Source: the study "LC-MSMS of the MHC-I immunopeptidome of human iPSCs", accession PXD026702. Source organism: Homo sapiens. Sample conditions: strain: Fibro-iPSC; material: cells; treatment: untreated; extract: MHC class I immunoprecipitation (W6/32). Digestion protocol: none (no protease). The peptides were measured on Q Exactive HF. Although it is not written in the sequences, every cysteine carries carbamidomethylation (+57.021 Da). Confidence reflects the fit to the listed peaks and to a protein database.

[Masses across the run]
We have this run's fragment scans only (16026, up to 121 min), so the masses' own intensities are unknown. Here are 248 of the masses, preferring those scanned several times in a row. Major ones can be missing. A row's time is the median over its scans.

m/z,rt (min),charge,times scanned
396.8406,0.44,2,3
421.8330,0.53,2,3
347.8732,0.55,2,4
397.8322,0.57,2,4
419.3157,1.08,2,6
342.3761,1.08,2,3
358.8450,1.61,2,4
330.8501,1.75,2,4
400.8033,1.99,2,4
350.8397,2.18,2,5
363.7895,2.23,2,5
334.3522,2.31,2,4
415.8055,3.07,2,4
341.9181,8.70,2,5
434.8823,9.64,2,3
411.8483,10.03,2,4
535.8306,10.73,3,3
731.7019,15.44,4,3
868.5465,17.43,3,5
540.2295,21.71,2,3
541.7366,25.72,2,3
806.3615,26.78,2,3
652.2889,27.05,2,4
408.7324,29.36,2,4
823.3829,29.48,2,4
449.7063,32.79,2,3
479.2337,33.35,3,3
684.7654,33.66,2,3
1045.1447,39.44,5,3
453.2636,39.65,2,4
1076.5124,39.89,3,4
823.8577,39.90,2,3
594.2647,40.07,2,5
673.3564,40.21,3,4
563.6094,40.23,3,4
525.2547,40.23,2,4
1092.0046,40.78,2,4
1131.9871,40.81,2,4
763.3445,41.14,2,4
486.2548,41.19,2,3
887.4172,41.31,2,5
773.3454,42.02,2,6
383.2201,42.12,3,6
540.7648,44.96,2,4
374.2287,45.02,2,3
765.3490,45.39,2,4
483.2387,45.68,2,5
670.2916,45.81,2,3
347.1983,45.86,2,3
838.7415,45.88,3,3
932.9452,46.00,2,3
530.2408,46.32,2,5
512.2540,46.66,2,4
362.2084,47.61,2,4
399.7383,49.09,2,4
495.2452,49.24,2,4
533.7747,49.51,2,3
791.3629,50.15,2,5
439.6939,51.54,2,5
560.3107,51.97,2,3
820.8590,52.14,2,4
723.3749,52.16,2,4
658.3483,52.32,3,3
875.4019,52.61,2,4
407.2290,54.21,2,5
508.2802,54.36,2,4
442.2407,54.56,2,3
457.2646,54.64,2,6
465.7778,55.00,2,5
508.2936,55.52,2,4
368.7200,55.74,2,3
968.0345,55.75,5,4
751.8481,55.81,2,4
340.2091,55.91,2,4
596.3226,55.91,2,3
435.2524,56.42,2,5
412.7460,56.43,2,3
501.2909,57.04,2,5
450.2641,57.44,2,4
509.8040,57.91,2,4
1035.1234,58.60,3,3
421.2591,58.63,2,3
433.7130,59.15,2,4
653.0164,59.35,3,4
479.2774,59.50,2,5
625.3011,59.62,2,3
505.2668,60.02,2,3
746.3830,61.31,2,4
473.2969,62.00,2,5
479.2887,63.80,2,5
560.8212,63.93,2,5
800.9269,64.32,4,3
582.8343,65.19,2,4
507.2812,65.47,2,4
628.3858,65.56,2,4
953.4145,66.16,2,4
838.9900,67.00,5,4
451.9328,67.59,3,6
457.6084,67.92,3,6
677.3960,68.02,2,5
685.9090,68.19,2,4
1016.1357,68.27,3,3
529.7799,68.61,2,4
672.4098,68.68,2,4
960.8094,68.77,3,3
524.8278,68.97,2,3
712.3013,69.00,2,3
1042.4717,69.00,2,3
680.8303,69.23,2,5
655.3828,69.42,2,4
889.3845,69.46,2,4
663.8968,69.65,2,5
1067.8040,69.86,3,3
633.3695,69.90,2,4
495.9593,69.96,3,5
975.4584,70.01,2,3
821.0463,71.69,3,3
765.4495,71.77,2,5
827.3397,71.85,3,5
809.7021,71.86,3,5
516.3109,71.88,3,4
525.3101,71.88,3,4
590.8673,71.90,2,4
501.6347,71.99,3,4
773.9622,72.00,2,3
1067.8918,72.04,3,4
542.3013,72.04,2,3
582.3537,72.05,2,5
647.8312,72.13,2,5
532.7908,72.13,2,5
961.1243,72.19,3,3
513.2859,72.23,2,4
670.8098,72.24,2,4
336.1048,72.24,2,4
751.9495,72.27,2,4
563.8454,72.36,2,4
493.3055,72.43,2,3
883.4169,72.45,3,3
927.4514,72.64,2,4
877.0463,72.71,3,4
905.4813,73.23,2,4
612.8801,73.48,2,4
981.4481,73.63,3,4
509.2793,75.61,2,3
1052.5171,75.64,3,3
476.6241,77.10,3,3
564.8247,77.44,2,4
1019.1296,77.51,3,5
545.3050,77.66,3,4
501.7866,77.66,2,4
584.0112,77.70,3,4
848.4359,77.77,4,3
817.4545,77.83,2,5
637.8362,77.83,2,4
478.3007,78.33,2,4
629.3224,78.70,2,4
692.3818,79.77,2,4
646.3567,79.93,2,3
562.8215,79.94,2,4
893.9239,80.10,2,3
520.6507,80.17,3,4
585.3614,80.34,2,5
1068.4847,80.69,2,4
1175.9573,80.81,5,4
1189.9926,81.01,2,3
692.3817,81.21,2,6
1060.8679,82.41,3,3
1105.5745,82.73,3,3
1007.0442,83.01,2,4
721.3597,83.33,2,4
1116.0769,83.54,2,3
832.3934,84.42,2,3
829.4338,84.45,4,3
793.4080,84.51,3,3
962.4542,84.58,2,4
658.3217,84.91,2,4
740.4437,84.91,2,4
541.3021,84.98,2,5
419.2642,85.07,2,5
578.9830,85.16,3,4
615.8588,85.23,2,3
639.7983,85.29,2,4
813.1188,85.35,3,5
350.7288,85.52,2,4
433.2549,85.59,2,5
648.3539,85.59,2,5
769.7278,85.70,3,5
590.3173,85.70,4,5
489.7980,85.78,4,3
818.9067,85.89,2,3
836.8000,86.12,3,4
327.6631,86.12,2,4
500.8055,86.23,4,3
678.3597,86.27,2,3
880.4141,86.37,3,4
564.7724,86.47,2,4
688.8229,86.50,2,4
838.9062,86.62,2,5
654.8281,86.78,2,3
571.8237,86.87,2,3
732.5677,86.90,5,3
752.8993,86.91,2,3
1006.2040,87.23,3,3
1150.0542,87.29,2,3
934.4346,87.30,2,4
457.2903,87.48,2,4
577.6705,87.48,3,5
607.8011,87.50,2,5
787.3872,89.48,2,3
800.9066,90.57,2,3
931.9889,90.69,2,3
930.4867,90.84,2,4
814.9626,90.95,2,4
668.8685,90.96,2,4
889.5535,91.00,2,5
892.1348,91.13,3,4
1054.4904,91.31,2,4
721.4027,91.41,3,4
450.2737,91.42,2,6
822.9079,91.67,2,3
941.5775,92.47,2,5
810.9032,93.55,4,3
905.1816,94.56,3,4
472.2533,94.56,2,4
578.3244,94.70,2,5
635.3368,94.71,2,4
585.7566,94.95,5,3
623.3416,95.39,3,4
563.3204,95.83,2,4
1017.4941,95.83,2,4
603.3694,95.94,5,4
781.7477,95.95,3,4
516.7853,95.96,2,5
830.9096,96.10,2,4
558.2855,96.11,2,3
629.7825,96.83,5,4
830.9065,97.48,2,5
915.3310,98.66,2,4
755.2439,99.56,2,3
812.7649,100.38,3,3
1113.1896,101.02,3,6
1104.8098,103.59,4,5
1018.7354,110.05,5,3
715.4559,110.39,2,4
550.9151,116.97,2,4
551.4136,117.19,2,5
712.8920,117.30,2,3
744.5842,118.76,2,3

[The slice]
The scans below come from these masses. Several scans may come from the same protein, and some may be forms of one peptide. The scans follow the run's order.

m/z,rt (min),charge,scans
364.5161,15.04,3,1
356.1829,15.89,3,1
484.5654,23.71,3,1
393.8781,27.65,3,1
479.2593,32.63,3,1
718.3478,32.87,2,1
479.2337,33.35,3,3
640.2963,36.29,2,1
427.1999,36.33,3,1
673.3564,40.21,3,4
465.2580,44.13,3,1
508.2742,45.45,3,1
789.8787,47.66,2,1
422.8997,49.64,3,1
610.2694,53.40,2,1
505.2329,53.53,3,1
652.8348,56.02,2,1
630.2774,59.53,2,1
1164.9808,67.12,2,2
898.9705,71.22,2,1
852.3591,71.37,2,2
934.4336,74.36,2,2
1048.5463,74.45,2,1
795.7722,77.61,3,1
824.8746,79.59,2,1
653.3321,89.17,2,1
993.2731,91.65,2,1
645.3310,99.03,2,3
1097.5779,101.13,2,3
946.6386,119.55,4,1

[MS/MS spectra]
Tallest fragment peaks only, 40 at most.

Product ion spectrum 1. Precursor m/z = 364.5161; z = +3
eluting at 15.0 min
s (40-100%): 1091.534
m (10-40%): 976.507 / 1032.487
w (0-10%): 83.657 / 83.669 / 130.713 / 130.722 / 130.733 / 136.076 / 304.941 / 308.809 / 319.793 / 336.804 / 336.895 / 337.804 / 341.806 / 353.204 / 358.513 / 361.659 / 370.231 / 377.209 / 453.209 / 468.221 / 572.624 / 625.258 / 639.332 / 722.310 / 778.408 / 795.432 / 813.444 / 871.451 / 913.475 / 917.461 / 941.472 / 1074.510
Peak labels: 453.209 is y3, 625.258 is y5, 722.310 is y6, 361.659 is y6++, 468.221 is y8++, 370.231 is b3, 639.332 is b6, 795.432 is b7, 353.204 is b3-NH3, 778.408 is b7-NH3, 941.472 is b8-NH3, 358.513 is p-H2O+++, 1091.534 is p, 136.076 is Y immonium
Top hit: RGRPGDRYD (good, 90%)
From: Heterogeneous nuclear ribonucleoprotein K (HNRNPK, P61978)

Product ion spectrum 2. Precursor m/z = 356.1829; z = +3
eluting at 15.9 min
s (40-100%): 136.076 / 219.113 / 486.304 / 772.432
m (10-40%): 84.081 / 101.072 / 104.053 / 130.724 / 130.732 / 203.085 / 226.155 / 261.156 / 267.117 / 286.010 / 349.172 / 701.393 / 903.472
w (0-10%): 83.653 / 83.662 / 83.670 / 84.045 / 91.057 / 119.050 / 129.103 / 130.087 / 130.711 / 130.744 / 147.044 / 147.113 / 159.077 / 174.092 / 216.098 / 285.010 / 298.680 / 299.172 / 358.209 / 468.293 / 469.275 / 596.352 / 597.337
Peak labels: 147.113 is y1, 261.156 is y2, 486.304 is y4, 701.393 is y6, 772.432 is y7, 903.472 is y8, 129.103 is y1-H2O, 130.087 is y1-NH3, 468.293 is y4-H2O, 469.275 is y4-NH3, 597.337 is y5-NH3, 299.172 is y5-NH3++, 267.117 is a2, 159.077 is int AS, 203.085 is int MA, 216.098 is int SQ, 226.155 is int PK, 84.045 is Q-NH3 immonium, 84.081 is K-NH3 immonium, 101.072 is Q immonium, 104.053 is M immonium, 136.076 is Y immonium
Top hit: YMASQPKNK (firm, 99%)
From: Cytochrome c oxidase subunit 7A2-like, mitochondrial (COX7A2L, O14548)

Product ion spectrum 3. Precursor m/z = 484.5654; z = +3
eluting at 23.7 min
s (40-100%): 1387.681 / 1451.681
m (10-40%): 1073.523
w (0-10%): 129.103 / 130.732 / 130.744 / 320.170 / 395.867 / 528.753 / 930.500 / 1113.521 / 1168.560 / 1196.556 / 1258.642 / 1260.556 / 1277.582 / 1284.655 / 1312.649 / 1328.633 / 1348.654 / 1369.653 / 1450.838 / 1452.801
Peak labels: 320.170 is b6++, 1073.523 is b9, 1277.582 is b11, 528.753 is b9-NH3++, 1113.521 is b10-NH3, 1260.556 is b11-NH3, 1312.649 is b12-CH4SO, 1451.681 is p
Top hit: RGRPGDRYDGM[Oxidation]VG (good, 90%)
From: Heterogeneous nuclear ribonucleoprotein K (HNRNPK, P61978)

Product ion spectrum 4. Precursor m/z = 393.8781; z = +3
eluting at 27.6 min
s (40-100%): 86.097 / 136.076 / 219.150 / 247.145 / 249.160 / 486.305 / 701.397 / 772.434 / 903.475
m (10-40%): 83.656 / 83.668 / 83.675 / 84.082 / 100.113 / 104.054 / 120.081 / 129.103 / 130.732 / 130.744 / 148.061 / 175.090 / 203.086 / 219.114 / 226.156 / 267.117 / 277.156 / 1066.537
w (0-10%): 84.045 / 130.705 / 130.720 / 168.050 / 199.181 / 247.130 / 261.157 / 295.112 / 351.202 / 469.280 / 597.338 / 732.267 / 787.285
Relative to scan 2, this peptide measures about 113.09 Da heavier. Shared peaks include that scan's y2, y4, y6, y7 and y8.
Peak labels: 261.157 is y2, 486.305 is y4, 701.397 is y6, 351.202 is y6++, 772.434 is y7, 903.475 is y8, 1066.537 is y9, 277.156 is b2, 129.103 is y1-H2O, 469.280 is y4-NH3, 597.338 is y5-NH3, 249.160 is a2, 175.090 is int MA-CO, 203.086 is int MA, 226.156 is int PK, 267.117 is int YM-CO, 295.112 is int YM, 84.045 is Q-NH3 immonium, 84.082 is K-NH3 immonium, 86.097 is L/I immonium, 104.054 is M immonium, 136.076 is Y immonium
Top hit: LYMASQPKNK (firm, 99%)
From: Cytochrome c oxidase subunit 7A2-like, mitochondrial (COX7A2L, O14548)

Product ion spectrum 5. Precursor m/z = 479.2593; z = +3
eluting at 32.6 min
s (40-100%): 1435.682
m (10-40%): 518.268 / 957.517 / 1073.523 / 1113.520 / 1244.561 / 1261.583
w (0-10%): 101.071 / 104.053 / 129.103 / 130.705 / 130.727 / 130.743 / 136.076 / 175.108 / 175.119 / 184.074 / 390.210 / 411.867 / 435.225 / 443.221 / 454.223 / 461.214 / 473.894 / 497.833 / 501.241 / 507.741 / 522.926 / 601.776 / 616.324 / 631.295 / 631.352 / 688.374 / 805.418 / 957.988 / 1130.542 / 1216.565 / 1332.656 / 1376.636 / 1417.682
Peak labels: 175.119 is y1, 390.210 is y3, 518.268 is y4, 631.352 is y5, 688.374 is y6, 805.418 is b8, 501.241 is y4-NH3, 101.071 is Q immonium, 136.076 is Y immonium
Top hit: IKASYGQGLQQSR (good, 90%)
From: Laminin subunit alpha-1 (LAMA1, P25391)

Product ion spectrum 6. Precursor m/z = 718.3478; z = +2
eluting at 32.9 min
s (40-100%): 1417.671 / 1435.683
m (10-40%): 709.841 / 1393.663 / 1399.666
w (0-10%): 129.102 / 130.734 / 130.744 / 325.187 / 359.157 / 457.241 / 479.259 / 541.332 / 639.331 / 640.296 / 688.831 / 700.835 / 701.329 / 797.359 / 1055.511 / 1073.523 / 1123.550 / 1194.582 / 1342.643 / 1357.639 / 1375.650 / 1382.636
Against scan 1, the neutral mass is about 344.15 Da heavier. The peaks in common include that scan's b6. Moved by the same mass, divided by the ion's charge: that scan's y3 to 797.359 (y7 here), y8++ to 640.296 (y12++ here).
Peak labels: 797.359 is y7, 640.296 is y12++, 639.331 is b6, 1073.523 is b9, 1055.511 is b9-H2O, 1342.643 is b12-H2O, 709.841 is p-NH3++, 1435.683 is p
Top hit: RGRPGDRYDGMVG (good, 90%)
From: Heterogeneous nuclear ribonucleoprotein K (HNRNPK, P61978)

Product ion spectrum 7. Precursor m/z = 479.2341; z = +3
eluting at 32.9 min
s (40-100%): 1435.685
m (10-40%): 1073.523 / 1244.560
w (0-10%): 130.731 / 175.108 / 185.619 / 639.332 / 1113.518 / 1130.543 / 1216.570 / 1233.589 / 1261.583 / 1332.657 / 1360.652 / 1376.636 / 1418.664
Peak labels: 175.108 is y2, 185.619 is b3++, 639.332 is b6, 1073.523 is b9, 1130.543 is b10, 1261.583 is b11, 1360.652 is b12, 1113.518 is b10-NH3, 1244.560 is b11-NH3, 1233.589 is a11, 1332.657 is a12, 1435.685 is p
Top hit: RGRPGDRYDGMVG (firm, 99%)
From: Heterogeneous nuclear ribonucleoprotein K (HNRNPK, P61978)

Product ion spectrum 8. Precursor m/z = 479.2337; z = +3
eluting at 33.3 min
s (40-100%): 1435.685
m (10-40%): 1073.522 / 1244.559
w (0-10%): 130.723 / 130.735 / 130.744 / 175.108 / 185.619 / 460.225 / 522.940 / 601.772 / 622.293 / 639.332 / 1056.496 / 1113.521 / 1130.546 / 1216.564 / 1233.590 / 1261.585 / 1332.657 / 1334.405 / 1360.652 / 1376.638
Same precursor as scan 7 and at about the same time. Recurring here: that scan's b3++, b6, b9, b10, b11, b12 and y2.
Peak labels: 175.108 is y2, 185.619 is b3++, 639.332 is b6, 1073.522 is b9, 1130.546 is b10, 1261.585 is b11, 1360.652 is b12, 1056.496 is b9-NH3, 1113.521 is b10-NH3, 1244.559 is b11-NH3, 1233.590 is a11, 1332.657 is a12, 1435.685 is p
Top hit: RGRPGDRYDGMVG (firm, 99%)
From: Heterogeneous nuclear ribonucleoprotein K (HNRNPK, P61978)

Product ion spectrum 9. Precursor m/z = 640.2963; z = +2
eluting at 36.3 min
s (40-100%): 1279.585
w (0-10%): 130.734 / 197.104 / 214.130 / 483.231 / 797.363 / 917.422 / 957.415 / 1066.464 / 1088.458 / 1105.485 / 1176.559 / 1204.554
Against scan 8, this peptide measures about 156.10 Da lighter. Shifted by that mass: scan 8's b6 to 483.231 (b5 here), b9 to 917.422 (b8 here), b11 to 1105.485 (b10 here), b12 to 1204.554 (b11 here).
Peak labels: 797.363 is y7, 1066.464 is y10, 214.130 is b2, 483.231 is b5, 917.422 is b8, 1105.485 is b10, 1204.554 is b11, 197.104 is b2-NH3, 957.415 is b9-NH3, 1088.458 is b10-NH3, 1176.559 is a11, 1279.585 is p
Top hit: GRPGDRYDGMVG (good, 90%)
From: Heterogeneous nuclear ribonucleoprotein K (HNRNPK, P61978)

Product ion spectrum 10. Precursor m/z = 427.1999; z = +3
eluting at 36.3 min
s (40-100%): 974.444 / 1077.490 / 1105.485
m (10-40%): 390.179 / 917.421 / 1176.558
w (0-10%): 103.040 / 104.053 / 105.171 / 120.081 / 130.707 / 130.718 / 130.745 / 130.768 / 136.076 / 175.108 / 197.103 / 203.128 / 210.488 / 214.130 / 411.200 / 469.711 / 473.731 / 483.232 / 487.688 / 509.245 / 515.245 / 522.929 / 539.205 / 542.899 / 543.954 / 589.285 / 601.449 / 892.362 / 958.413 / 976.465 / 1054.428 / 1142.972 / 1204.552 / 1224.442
Same neutral mass as scan 9, at another charge and at about the same time. The peaks in common include that scan's b2, b5, b8, b10 and b11.
Peak labels: 175.108 is y2, 214.130 is b2, 483.232 is b5, 917.421 is b8, 974.444 is b9, 1105.485 is b10, 1204.552 is b11, 390.179 is y7-H2O++, 197.103 is b2-NH3, 1077.490 is a10, 1176.558 is a11, 104.053 is M immonium, 136.076 is Y immonium
Top hit: GRPGDRYDGMVG (firm, 99%)
From: Heterogeneous nuclear ribonucleoprotein K (HNRNPK, P61978)

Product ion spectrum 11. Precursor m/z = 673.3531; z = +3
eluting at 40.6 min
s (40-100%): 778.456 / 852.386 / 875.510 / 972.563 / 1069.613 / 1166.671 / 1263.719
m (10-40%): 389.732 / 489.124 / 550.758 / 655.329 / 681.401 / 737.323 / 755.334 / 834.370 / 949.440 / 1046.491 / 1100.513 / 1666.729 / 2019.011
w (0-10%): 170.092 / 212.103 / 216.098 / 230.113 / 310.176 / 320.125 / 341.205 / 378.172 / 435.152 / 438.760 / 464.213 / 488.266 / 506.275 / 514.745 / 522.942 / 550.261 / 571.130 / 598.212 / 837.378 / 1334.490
Peak labels: 681.401 is y6, 341.205 is y6++, 778.456 is y7, 389.732 is y7++, 875.510 is y8, 972.563 is y9, 1069.613 is y10, 1166.671 is y11, 1263.719 is y12, 230.113 is b2, 464.213 is b4, 755.334 is b6, 852.386 is b7, 949.440 is b8, 1046.491 is b9, 212.103 is b2-H2O, 737.323 is b6-H2O, 834.370 is b7-H2O
Top hit: QTAYQYPPPPPPPPPSRK (firm, 99%)
From: Probable ATP-dependent RNA helicase DDX17 (DDX17, Q92841)

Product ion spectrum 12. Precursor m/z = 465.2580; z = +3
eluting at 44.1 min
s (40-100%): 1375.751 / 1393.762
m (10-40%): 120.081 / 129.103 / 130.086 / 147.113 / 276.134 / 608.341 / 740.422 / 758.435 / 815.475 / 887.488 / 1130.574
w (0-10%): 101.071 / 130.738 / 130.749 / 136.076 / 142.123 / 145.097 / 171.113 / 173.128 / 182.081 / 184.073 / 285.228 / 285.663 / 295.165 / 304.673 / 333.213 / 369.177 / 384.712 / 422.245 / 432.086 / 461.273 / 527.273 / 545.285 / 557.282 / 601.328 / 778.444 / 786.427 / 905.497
Peak labels: 147.113 is y1, 333.213 is y3, 461.273 is y4, 608.341 is y5, 304.673 is y5++, 778.444 is y7, 422.245 is y11+++, 545.285 is b4, 786.427 is b7, 129.103 is y1-H2O, 130.086 is y1-NH3, 527.273 is b4-H2O, 384.712 is b7-H2O++, 1130.574 is b10-H2O, 758.435 is a7, 1393.762 is p, 101.071 is Q immonium, 120.081 is F immonium
Top hit: EMRKAGIFQSVK (firm, 99%)
From: Cytochrome c oxidase subunit 6C (COX6C, P09669)

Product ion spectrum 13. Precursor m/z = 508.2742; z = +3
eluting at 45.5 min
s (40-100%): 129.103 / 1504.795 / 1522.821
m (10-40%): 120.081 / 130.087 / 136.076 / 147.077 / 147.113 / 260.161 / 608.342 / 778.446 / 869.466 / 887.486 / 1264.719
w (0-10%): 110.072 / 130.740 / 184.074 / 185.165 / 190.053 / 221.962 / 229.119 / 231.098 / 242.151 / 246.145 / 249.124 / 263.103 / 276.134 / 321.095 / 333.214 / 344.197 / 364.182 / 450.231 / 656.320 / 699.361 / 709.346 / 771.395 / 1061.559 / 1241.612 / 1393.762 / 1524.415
Relative to scan 12, this peptide measures about 129.05 Da heavier. The peaks in common include that scan's y1, y3, y5 and y7.
Peak labels: 147.113 is y1, 333.214 is y3, 608.342 is y5, 778.446 is y7, 1264.719 is y11, 1393.762 is y12, 129.103 is y1-H2O, 130.087 is y1-NH3, 656.320 is b5-H2O, 364.182 is b6-H2O++, 231.098 is a2, 242.151 is int AGI, 120.081 is F immonium
Top hit: EEMRKAGIFQSVK (firm, 99%)
From: Cytochrome c oxidase subunit 6C (COX6C, P09669)

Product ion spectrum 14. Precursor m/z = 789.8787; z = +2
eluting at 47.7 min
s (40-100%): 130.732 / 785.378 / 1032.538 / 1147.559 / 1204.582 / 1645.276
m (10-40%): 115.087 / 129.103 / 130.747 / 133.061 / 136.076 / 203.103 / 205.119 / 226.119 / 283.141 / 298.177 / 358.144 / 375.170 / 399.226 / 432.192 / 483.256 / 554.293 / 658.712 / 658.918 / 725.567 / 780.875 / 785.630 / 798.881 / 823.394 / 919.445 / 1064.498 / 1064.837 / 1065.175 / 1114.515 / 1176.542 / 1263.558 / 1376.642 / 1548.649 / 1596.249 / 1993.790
Peak labels: 375.170 is y3, 432.192 is y4, 1176.542 is y11, 1263.558 is y12, 1376.642 is y13, 203.103 is b2, 919.445 is b9, 1032.538 is b10, 1147.559 is b11, 1204.582 is b12, 358.144 is y3-NH3, 298.177 is b3-H2O, 780.875 is p-H2O++, 226.119 is int PQ, 283.141 is int GPQ
Top hit: TTISSRDGTLDGPQM (firm, 99%)
From: Methylthioribose-1-phosphate isomerase (MRI1, Q9BV20)

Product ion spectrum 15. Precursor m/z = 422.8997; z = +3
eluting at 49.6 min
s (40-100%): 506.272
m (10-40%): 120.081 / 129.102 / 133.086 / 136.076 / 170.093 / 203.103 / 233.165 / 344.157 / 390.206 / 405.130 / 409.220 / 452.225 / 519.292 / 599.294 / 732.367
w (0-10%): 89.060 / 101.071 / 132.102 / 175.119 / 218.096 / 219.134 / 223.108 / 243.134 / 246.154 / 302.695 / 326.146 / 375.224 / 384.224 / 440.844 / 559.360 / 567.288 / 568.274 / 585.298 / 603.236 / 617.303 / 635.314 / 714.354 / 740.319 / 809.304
Peak labels: 175.119 is y1, 409.220 is y3, 506.272 is y4, 635.314 is y5, 519.292 is b4, 617.303 is y5-H2O, 101.071 is Q immonium, 120.081 is F immonium, 136.076 is Y immonium
Top hit: YKQVLEPSFR (firm, 99%)
From: Elongation factor 1-gamma (EEF1G, P26641)

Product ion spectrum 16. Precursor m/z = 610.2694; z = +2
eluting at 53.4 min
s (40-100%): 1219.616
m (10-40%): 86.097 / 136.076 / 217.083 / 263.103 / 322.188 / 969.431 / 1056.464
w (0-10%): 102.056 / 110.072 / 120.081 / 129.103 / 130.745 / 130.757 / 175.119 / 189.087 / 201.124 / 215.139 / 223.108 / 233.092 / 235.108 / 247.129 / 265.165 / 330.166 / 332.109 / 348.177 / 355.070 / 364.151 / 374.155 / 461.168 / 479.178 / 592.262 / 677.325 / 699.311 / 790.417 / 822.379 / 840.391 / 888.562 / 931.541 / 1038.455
Peak labels: 374.155 is y3, 677.325 is y5, 840.391 is y6, 969.431 is y7, 1056.464 is y8, 699.311 is b5, 822.379 is y6-H2O, 1038.455 is y8-H2O, 233.092 is b2-H2O, 223.108 is a2, 102.056 is E immonium, 120.081 is F immonium, 136.076 is Y immonium
Top hit: YSEYRFPEE (firm, 99%)
From: Elongation factor 1-gamma (EEF1G, P26641)

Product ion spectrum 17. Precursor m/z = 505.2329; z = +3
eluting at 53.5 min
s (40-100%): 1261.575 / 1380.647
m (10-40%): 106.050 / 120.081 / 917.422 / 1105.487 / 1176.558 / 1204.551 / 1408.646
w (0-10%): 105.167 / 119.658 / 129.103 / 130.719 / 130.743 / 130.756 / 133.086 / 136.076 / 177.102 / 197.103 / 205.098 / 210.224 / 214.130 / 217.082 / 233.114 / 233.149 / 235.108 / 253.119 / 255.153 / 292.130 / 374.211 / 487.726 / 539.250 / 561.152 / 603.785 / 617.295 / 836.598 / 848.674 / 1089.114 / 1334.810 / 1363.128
Relative to scan 9, the neutral mass is about 234.10 Da heavier. Recurring here: that scan's b2, b8, b10 and b11.
Peak labels: 106.050 is y1, 253.119 is y2, 214.130 is b2, 917.422 is b8, 487.726 is b9++, 1105.487 is b10, 1204.551 is b11, 1261.575 is b12, 1408.646 is b13, 235.108 is y2-H2O, 292.130 is y3-H2O, 197.103 is b2-NH3, 233.114 is b5-H2O++, 1176.558 is a11, 1380.647 is a13, 177.102 is int GF-CO, 205.098 is int GF, 120.081 is F immonium, 136.076 is Y immonium
Top hit: GRPGDRYDGMVGFS (firm, 99%)
From: Heterogeneous nuclear ribonucleoprotein K (HNRNPK, P61978)

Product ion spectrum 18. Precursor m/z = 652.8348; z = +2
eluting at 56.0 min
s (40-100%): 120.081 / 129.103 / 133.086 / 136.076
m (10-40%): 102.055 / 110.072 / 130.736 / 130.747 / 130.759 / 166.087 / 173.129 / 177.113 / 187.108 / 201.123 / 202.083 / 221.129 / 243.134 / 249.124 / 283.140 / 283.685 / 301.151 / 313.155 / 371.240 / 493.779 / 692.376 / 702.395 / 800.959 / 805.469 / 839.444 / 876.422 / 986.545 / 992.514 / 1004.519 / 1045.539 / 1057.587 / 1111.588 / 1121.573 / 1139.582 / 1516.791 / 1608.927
Peak labels: 166.087 is y1, 313.155 is y2, 876.422 is y7, 1004.519 is y8, 202.083 is b2, 301.151 is b3, 992.514 is b9, 1139.582 is b10, 283.140 is b3-H2O, 1121.573 is b10-H2O, 1111.588 is a10, 120.081 is F immonium, 136.076 is Y immonium
Top hit: NSVKQYSGKFF (firm, 99%)
From: Heterogeneous nuclear ribonucleoprotein K (HNRNPK, P61978)

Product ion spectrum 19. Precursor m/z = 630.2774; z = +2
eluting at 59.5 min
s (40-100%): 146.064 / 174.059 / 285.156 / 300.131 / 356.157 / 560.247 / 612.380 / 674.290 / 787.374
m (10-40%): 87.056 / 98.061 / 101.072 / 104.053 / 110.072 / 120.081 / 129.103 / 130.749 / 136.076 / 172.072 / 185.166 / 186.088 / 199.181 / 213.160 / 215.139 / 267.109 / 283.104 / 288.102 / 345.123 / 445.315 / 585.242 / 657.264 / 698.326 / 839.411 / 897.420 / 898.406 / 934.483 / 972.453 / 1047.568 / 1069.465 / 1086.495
Peak labels: 356.157 is y3, 560.247 is y5, 674.290 is y6, 787.374 is y7, 972.453 is y9, 1086.495 is y10, 174.059 is b1, 288.102 is b2, 345.123 is b3, 657.264 is y6-NH3, 897.420 is y8-H2O, 898.406 is y8-NH3, 1069.465 is y10-NH3, 146.064 is a1, 172.072 is int NG, 186.088 is int GQ, 267.109 is int HE, 285.156 is int LNG, 300.131 is int NGQ, 87.056 is N immonium, 101.072 is Q immonium, 104.053 is M immonium, 110.072 is H immonium, 120.081 is F immonium
Top hit: [Acetyl]-MNGQLNGFHEA (firm, 99%)
From: S-adenosylmethionine synthase isoform type-2 (MAT2A, P31153)

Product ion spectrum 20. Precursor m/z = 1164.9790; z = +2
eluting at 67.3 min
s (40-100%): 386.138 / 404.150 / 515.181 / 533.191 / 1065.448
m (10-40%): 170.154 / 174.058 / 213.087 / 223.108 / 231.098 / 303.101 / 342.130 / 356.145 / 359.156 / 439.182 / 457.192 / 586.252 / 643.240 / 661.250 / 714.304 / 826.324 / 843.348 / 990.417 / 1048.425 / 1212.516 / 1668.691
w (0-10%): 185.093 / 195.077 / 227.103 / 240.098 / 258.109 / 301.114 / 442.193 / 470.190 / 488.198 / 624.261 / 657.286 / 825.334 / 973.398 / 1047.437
Peak labels: 223.108 is y2, 624.261 is y6, 1065.448 is y10, 1212.516 is y11, 1668.691 is y15, 174.058 is b1, 303.101 is b2, 404.150 is b3, 533.191 is b4, 661.250 is b5, 1047.437 is y10-H2O, 1048.425 is y10-NH3, 386.138 is b3-H2O, 515.181 is b4-H2O, 643.240 is b5-H2O, 213.087 is int ET-H2O, 227.103 is int PE, 231.098 is int ET, 240.098 is int EQ-H2O, 258.109 is int EQ, 301.114 is int NGE, 356.145 is int PEE, 359.156 is int TEQ, 442.193 is int PNTE, 457.192 is int PEET, 488.198 is int ETEQ, 657.286 is int PNTETN
Top hit: [Acetyl]-METEQPEETFPNTETNGEFG (good, 90%)
From: Heterogeneous nuclear ribonucleoprotein K (HNRNPK, P61978)

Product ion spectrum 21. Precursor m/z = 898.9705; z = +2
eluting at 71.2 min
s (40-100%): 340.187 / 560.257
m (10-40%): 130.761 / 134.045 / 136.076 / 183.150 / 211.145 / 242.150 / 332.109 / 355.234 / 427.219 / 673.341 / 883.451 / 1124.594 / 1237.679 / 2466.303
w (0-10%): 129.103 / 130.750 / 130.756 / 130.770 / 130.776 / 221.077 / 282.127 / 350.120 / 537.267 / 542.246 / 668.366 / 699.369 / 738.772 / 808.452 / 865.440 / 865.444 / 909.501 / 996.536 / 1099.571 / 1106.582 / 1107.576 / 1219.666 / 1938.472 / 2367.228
Peak labels: 134.045 is y1, 221.077 is y2, 350.120 is y3, 560.257 is y5, 673.341 is y6, 242.150 is b2, 355.234 is b3, 808.452 is b8, 909.501 is b9, 996.536 is b10, 1124.594 is b11, 1237.679 is b12, 332.109 is y3-H2O, 542.246 is y5-H2O, 1106.582 is b11-H2O, 1107.576 is b11-NH3, 1219.666 is b12-H2O, 183.150 is int LP-CO, 211.145 is int LP, 340.187 is int PLE, 427.219 is int PLES
Top hit: LQLPSPTATSQLPLESD (firm, 99%)
From: Heterogeneous nuclear ribonucleoprotein K (HNRNPK, P61978)

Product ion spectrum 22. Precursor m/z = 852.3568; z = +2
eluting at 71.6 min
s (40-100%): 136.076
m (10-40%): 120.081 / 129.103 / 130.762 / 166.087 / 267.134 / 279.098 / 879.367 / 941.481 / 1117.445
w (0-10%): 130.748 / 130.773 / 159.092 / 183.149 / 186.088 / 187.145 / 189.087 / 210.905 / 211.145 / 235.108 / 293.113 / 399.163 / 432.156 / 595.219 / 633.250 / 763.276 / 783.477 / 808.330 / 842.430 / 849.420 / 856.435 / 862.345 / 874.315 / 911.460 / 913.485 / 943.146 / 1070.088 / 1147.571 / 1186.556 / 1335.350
Peak labels: 166.087 is y1, 267.134 is y2, 279.098 is b2, 595.219 is b5, 879.367 is b8, 808.330 is y7-NH3, 763.276 is b7-NH3, 862.345 is b8-NH3, 186.088 is int NA, 189.087 is int ST, 432.156 is int DMNA, 120.081 is F immonium, 136.076 is Y immonium, 159.092 is W immonium
Top hit: YDMNAANVGWNNSTF (good, 90%)
From: Macrophage migration inhibitory factor (MIF, P14174)

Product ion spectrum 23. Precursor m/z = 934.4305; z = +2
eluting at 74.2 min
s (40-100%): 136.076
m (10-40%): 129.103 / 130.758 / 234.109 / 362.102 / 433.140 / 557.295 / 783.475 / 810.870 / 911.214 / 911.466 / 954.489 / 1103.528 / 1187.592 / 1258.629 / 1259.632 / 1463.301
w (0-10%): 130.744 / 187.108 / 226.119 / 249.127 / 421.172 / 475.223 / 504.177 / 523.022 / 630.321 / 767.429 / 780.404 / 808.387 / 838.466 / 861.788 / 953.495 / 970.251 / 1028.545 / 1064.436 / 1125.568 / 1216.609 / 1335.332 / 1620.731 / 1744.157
Peak labels: 249.127 is y2, 557.295 is b5, 767.429 is b7, 838.466 is b8, 953.495 is b9, 1187.592 is b11, 1258.629 is b12, 362.102 is int MDD, 421.172 is int ADYA, 433.140 is int AMDD, 136.076 is Y immonium, 1259.632 is b12 M+1
Top hit: LKADEPIADYAAMDDVM (good, 90%)
From: Ubiquitin carboxyl-terminal hydrolase 48 (USP48, Q86UV5)

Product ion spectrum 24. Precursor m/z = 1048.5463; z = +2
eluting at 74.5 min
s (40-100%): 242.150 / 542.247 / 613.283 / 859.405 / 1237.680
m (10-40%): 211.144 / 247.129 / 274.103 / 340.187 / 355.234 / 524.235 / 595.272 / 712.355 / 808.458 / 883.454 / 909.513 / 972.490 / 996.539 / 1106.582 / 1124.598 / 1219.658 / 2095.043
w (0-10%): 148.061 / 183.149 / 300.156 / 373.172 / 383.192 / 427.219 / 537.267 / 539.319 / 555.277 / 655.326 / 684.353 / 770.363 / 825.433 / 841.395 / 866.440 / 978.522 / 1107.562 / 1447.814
Compared with scan 21, the neutral mass is about 299.15 Da heavier. Recurring here: that scan's b2, b3, b8, b9, b10, b11 and b12. Shifted by that mass: scan 21's y5 to 859.405 (y8 here), y6 to 972.490 (y9 here).
Peak labels: 148.061 is y1, 247.129 is y2, 859.405 is y8, 972.490 is y9, 242.150 is b2, 355.234 is b3, 539.319 is b5, 808.458 is b8, 909.513 is b9, 996.539 is b10, 1124.598 is b11, 1237.680 is b12, 1447.814 is b14, 300.156 is y3-H2O, 841.395 is y8-H2O, 978.522 is b10-H2O, 1106.582 is b11-H2O, 1107.562 is b11-NH3, 183.149 is int LP-CO, 211.144 is int LP, 274.103 is int SDA, 340.187 is int PLE, 373.172 is int SDAV, 383.192 is int PSPT, 427.219 is int PLES, 542.247 is int PLESD, 555.277 is int PSPTAT, 613.283 is int PLESDA
Top hit: LQLPSPTATSQLPLESDAVE (firm, 99%)
From: Heterogeneous nuclear ribonucleoprotein K (HNRNPK, P61978)

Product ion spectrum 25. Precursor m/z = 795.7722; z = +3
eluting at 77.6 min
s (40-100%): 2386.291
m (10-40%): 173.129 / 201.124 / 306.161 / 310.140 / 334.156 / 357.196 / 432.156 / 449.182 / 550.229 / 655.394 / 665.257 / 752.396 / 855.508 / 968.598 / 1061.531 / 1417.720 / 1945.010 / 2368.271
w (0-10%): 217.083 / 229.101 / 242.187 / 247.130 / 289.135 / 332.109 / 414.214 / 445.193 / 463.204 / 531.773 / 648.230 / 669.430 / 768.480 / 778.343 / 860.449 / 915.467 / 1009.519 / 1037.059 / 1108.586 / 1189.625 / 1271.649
Peak labels: 310.140 is y2, 1061.531 is y8, 1189.625 is y9, 1417.720 is y11, 201.124 is b2, 669.430 is b6, 855.508 is b7, 968.598 is b8, 173.129 is a2, 357.196 is int PMK, 414.214 is int NIW, 752.396 is int PYYTKV
Top hit: SIIKNIWIPMKPYYTKVYQ (good, 90%)
From: ATP synthase F(0) complex subunit j, mitochondrial (ATP5MJ, P56378)

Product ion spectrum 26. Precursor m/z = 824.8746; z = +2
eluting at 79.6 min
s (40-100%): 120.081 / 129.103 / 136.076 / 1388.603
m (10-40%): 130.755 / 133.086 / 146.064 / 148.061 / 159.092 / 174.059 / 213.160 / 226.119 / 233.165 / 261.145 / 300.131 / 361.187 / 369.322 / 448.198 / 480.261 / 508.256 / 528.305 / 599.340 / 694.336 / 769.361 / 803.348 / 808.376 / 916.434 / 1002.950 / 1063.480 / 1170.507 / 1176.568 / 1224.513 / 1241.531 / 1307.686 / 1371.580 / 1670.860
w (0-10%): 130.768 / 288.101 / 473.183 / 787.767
Against scan 19, the neutral mass is about 389.19 Da heavier. Recurring here: scan 19's b1 and b2. Moved by the same mass: that scan's y6 to 1063.480 (y9 here), y7 to 1176.568 (y10 here).
Peak labels: 148.061 is y1, 261.145 is y2, 1063.480 is y9, 1176.568 is y10, 174.059 is b1, 288.101 is b2, 473.183 is b4, 1170.507 is b10, 1241.531 is b11, 1388.603 is b12, 1224.513 is b11-NH3, 1371.580 is b12-NH3, 146.064 is a1, 300.131 is int NGQ, 120.081 is F immonium
Top hit: [Acetyl]-MNGQLNGFHEAFIE (firm, 99%)
From: S-adenosylmethionine synthase isoform type-2 (MAT2A, P31153)

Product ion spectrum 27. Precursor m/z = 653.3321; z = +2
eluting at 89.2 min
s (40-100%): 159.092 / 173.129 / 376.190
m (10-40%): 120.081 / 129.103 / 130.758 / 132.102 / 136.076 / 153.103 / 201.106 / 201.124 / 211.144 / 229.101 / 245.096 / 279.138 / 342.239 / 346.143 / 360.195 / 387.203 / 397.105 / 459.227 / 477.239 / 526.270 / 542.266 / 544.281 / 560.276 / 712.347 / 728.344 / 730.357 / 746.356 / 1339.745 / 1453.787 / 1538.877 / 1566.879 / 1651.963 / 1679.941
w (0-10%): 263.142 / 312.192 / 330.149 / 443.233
Peak labels: 132.102 is y1, 279.138 is y2, 376.190 is y3, 477.239 is y4, 201.124 is b2, 387.203 is b3, 312.192 is y3-CH4SO, 459.227 is y4-H2O, 173.129 is a2, 330.149 is int PTM, 346.143 is int TPM[Oxidation], 443.233 is int PTMI, 544.281 is int PTMIT, 159.092 is W immonium
Top hit: TVWPTMITPM[Oxidation]L (good, 85%); or TVWPTM[Oxidation]ITPML (speculative, 10%)
Positional isomers that this scan does not fully resolve.
From: ATP synthase F(0) complex subunit 8 (MT-ATP8, P03928)

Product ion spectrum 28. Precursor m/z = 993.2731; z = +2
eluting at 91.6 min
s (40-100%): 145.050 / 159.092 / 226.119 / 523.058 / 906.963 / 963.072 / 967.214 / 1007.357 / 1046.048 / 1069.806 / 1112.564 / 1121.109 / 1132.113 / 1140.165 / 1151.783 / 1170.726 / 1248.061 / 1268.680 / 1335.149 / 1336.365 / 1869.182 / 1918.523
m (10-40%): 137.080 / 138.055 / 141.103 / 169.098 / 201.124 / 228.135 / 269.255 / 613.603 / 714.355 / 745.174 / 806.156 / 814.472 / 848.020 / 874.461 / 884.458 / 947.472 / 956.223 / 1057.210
Peak labels: no ion series assigned
Top hit: unassigned

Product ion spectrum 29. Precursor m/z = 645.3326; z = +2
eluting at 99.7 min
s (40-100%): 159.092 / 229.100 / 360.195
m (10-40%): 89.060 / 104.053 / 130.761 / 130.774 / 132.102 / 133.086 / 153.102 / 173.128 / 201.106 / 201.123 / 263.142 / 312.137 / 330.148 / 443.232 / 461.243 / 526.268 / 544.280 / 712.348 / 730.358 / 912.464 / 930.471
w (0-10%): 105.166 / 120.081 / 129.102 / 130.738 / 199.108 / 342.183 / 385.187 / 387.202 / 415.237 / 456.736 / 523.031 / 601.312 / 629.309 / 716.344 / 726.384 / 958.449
Relative to scan 27, this peptide measures about 16.00 Da lighter. The peaks in common include scan 27's b2, b3 and y1. Moved by the same mass: that scan's y2 to 263.142, y3 to 360.195, y4 to 461.243.
Peak labels: 132.102 is y1, 263.142 is y2, 360.195 is y3, 461.243 is y4, 201.123 is b2, 387.202 is b3, 716.344 is b6, 930.471 is b8, 342.183 is y3-H2O, 443.232 is y4-H2O, 912.464 is b8-H2O, 173.128 is a2, 199.108 is int PT, 201.106 is int PM-CO, 229.100 is int PM, 312.137 is int PTM-H2O, 330.148 is int PTM, 385.187 is int WPT, 544.280 is int PTMIT, 104.053 is M immonium, 159.092 is W immonium
Top hit: TVWPTMITPML (firm, 99%)
From: ATP synthase F(0) complex subunit 8 (MT-ATP8, P03928)

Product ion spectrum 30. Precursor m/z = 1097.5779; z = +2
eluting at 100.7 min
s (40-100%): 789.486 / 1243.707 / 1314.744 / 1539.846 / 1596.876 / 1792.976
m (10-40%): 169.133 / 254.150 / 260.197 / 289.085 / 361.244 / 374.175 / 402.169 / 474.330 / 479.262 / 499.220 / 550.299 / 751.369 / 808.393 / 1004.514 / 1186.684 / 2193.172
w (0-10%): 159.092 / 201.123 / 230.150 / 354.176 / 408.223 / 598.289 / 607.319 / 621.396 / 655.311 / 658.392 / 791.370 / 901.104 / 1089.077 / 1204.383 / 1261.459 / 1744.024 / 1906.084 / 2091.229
Peak labels: 260.197 is y2, 361.244 is y3, 474.330 is y4, 621.396 is y5, 789.486 is y7, 1186.684 is y11, 1243.707 is y12, 1314.744 is y13, 1539.846 is y16, 1596.876 is y17, 1906.084 is y20, 289.085 is b2, 402.169 is b3, 499.220 is b4, 598.289 is b5, 655.311 is b6, 791.370 is b8-H2O, 374.175 is a3, 1089.077 is p-NH3++, 230.150 is int TK, 254.150 is int PVG, 354.176 is int PGAAG, 408.223 is int PVGPG, 479.262 is int PVGPGA, 658.392 is int PAFLTK
Top hit: [Acetyl]-MDLPVGPGAAGPSNVPAFLTKL (firm, 99%)
From: Heat shock factor protein 1 (HSF1, Q00613)

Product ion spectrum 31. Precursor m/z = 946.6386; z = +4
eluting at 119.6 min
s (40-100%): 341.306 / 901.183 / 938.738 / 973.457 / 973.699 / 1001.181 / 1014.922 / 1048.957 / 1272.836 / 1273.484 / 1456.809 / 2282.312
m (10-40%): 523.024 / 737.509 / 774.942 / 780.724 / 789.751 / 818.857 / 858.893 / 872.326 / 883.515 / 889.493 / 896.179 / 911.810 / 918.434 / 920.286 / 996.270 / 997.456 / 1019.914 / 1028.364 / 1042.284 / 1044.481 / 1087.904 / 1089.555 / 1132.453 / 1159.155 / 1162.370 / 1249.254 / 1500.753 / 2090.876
Peak labels: no ion series assigned
Top hit: none found

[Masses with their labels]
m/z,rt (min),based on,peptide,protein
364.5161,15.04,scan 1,RGRPGDRYD,HNRNPK
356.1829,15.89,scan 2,YMASQPKNK,COX7A2L
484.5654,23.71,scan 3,RGRPGDRYDGM[Oxidation]VG,HNRNPK
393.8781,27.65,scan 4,LYMASQPKNK,COX7A2L
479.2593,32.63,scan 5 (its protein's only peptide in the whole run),IKASYGQGLQQSR,LAMA1 (rests on one peptide)
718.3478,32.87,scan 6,RGRPGDRYDGMVG,HNRNPK
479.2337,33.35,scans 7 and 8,RGRPGDRYDGMVG,HNRNPK
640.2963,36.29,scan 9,GRPGDRYDGMVG,HNRNPK
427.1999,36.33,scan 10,GRPGDRYDGMVG,HNRNPK
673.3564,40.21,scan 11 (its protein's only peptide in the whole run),QTAYQYPPPPPPPPPSRK,DDX17 (rests on one peptide)
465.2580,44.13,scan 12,EMRKAGIFQSVK,COX6C
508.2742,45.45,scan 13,EEMRKAGIFQSVK,COX6C
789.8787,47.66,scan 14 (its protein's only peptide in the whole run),TTISSRDGTLDGPQM,MRI1 (rests on one peptide)
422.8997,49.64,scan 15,YKQVLEPSFR,EEF1G
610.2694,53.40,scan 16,YSEYRFPEE,EEF1G
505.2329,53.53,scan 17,GRPGDRYDGMVGFS,HNRNPK
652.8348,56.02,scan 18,NSVKQYSGKFF,HNRNPK
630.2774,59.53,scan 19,[Acetyl]-MNGQLNGFHEA,MAT2A
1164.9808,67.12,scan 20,[Acetyl]-METEQPEETFPNTETNGEFG,HNRNPK
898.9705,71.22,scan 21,LQLPSPTATSQLPLESD,HNRNPK
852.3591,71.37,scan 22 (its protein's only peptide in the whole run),YDMNAANVGWNNSTF,MIF (rests on one peptide)
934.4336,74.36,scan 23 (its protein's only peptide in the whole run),LKADEPIADYAAMDDVM,USP48 (rests on one peptide)
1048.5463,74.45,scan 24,LQLPSPTATSQLPLESDAVE,HNRNPK
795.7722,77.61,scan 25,SIIKNIWIPMKPYYTKVYQ,ATP5MJ
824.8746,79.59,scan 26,[Acetyl]-MNGQLNGFHEAFIE,MAT2A
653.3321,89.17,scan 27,TVWPTMITPM[Oxidation]L (site uncertain),MT-ATP8
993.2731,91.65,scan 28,unknown,-
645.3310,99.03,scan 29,TVWPTMITPML,MT-ATP8
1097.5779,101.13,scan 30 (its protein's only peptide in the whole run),[Acetyl]-MDLPVGPGAAGPSNVPAFLTKL,HSF1 (rests on one peptide)
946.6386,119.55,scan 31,unknown,-

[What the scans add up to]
- Scans 1, 3, 6, 7, 8, 9, 10, 17, 18, 20, 21 and 24: 8 peptides of Heterogeneous nuclear ribonucleoprotein K (HNRNPK, P61978). These scans cover residues 1-20, 112-131, 326-340 and 453-463 of its 463 residues.
- Scans 2 and 4: 2 peptides of Cytochrome c oxidase subunit 7A2-like, mitochondrial (COX7A2L, O14548). These scans cover residues 105-114 of its 114 residues.
- Scans 12 and 13: 2 peptides of Cytochrome c oxidase subunit 6C (COX6C, P09669). These scans cover residues 63-75 of its 75 residues.
- Scans 15 and 16: 2 peptides of Elongation factor 1-gamma (EEF1G, P26641). These scans cover residues 172-181 and 323-331 of its 437 residues.
- Scans 19 and 26: 2 peptides of S-adenosylmethionine synthase isoform type-2 (MAT2A, P31153). These scans cover residues 1-14 of its 395 residues.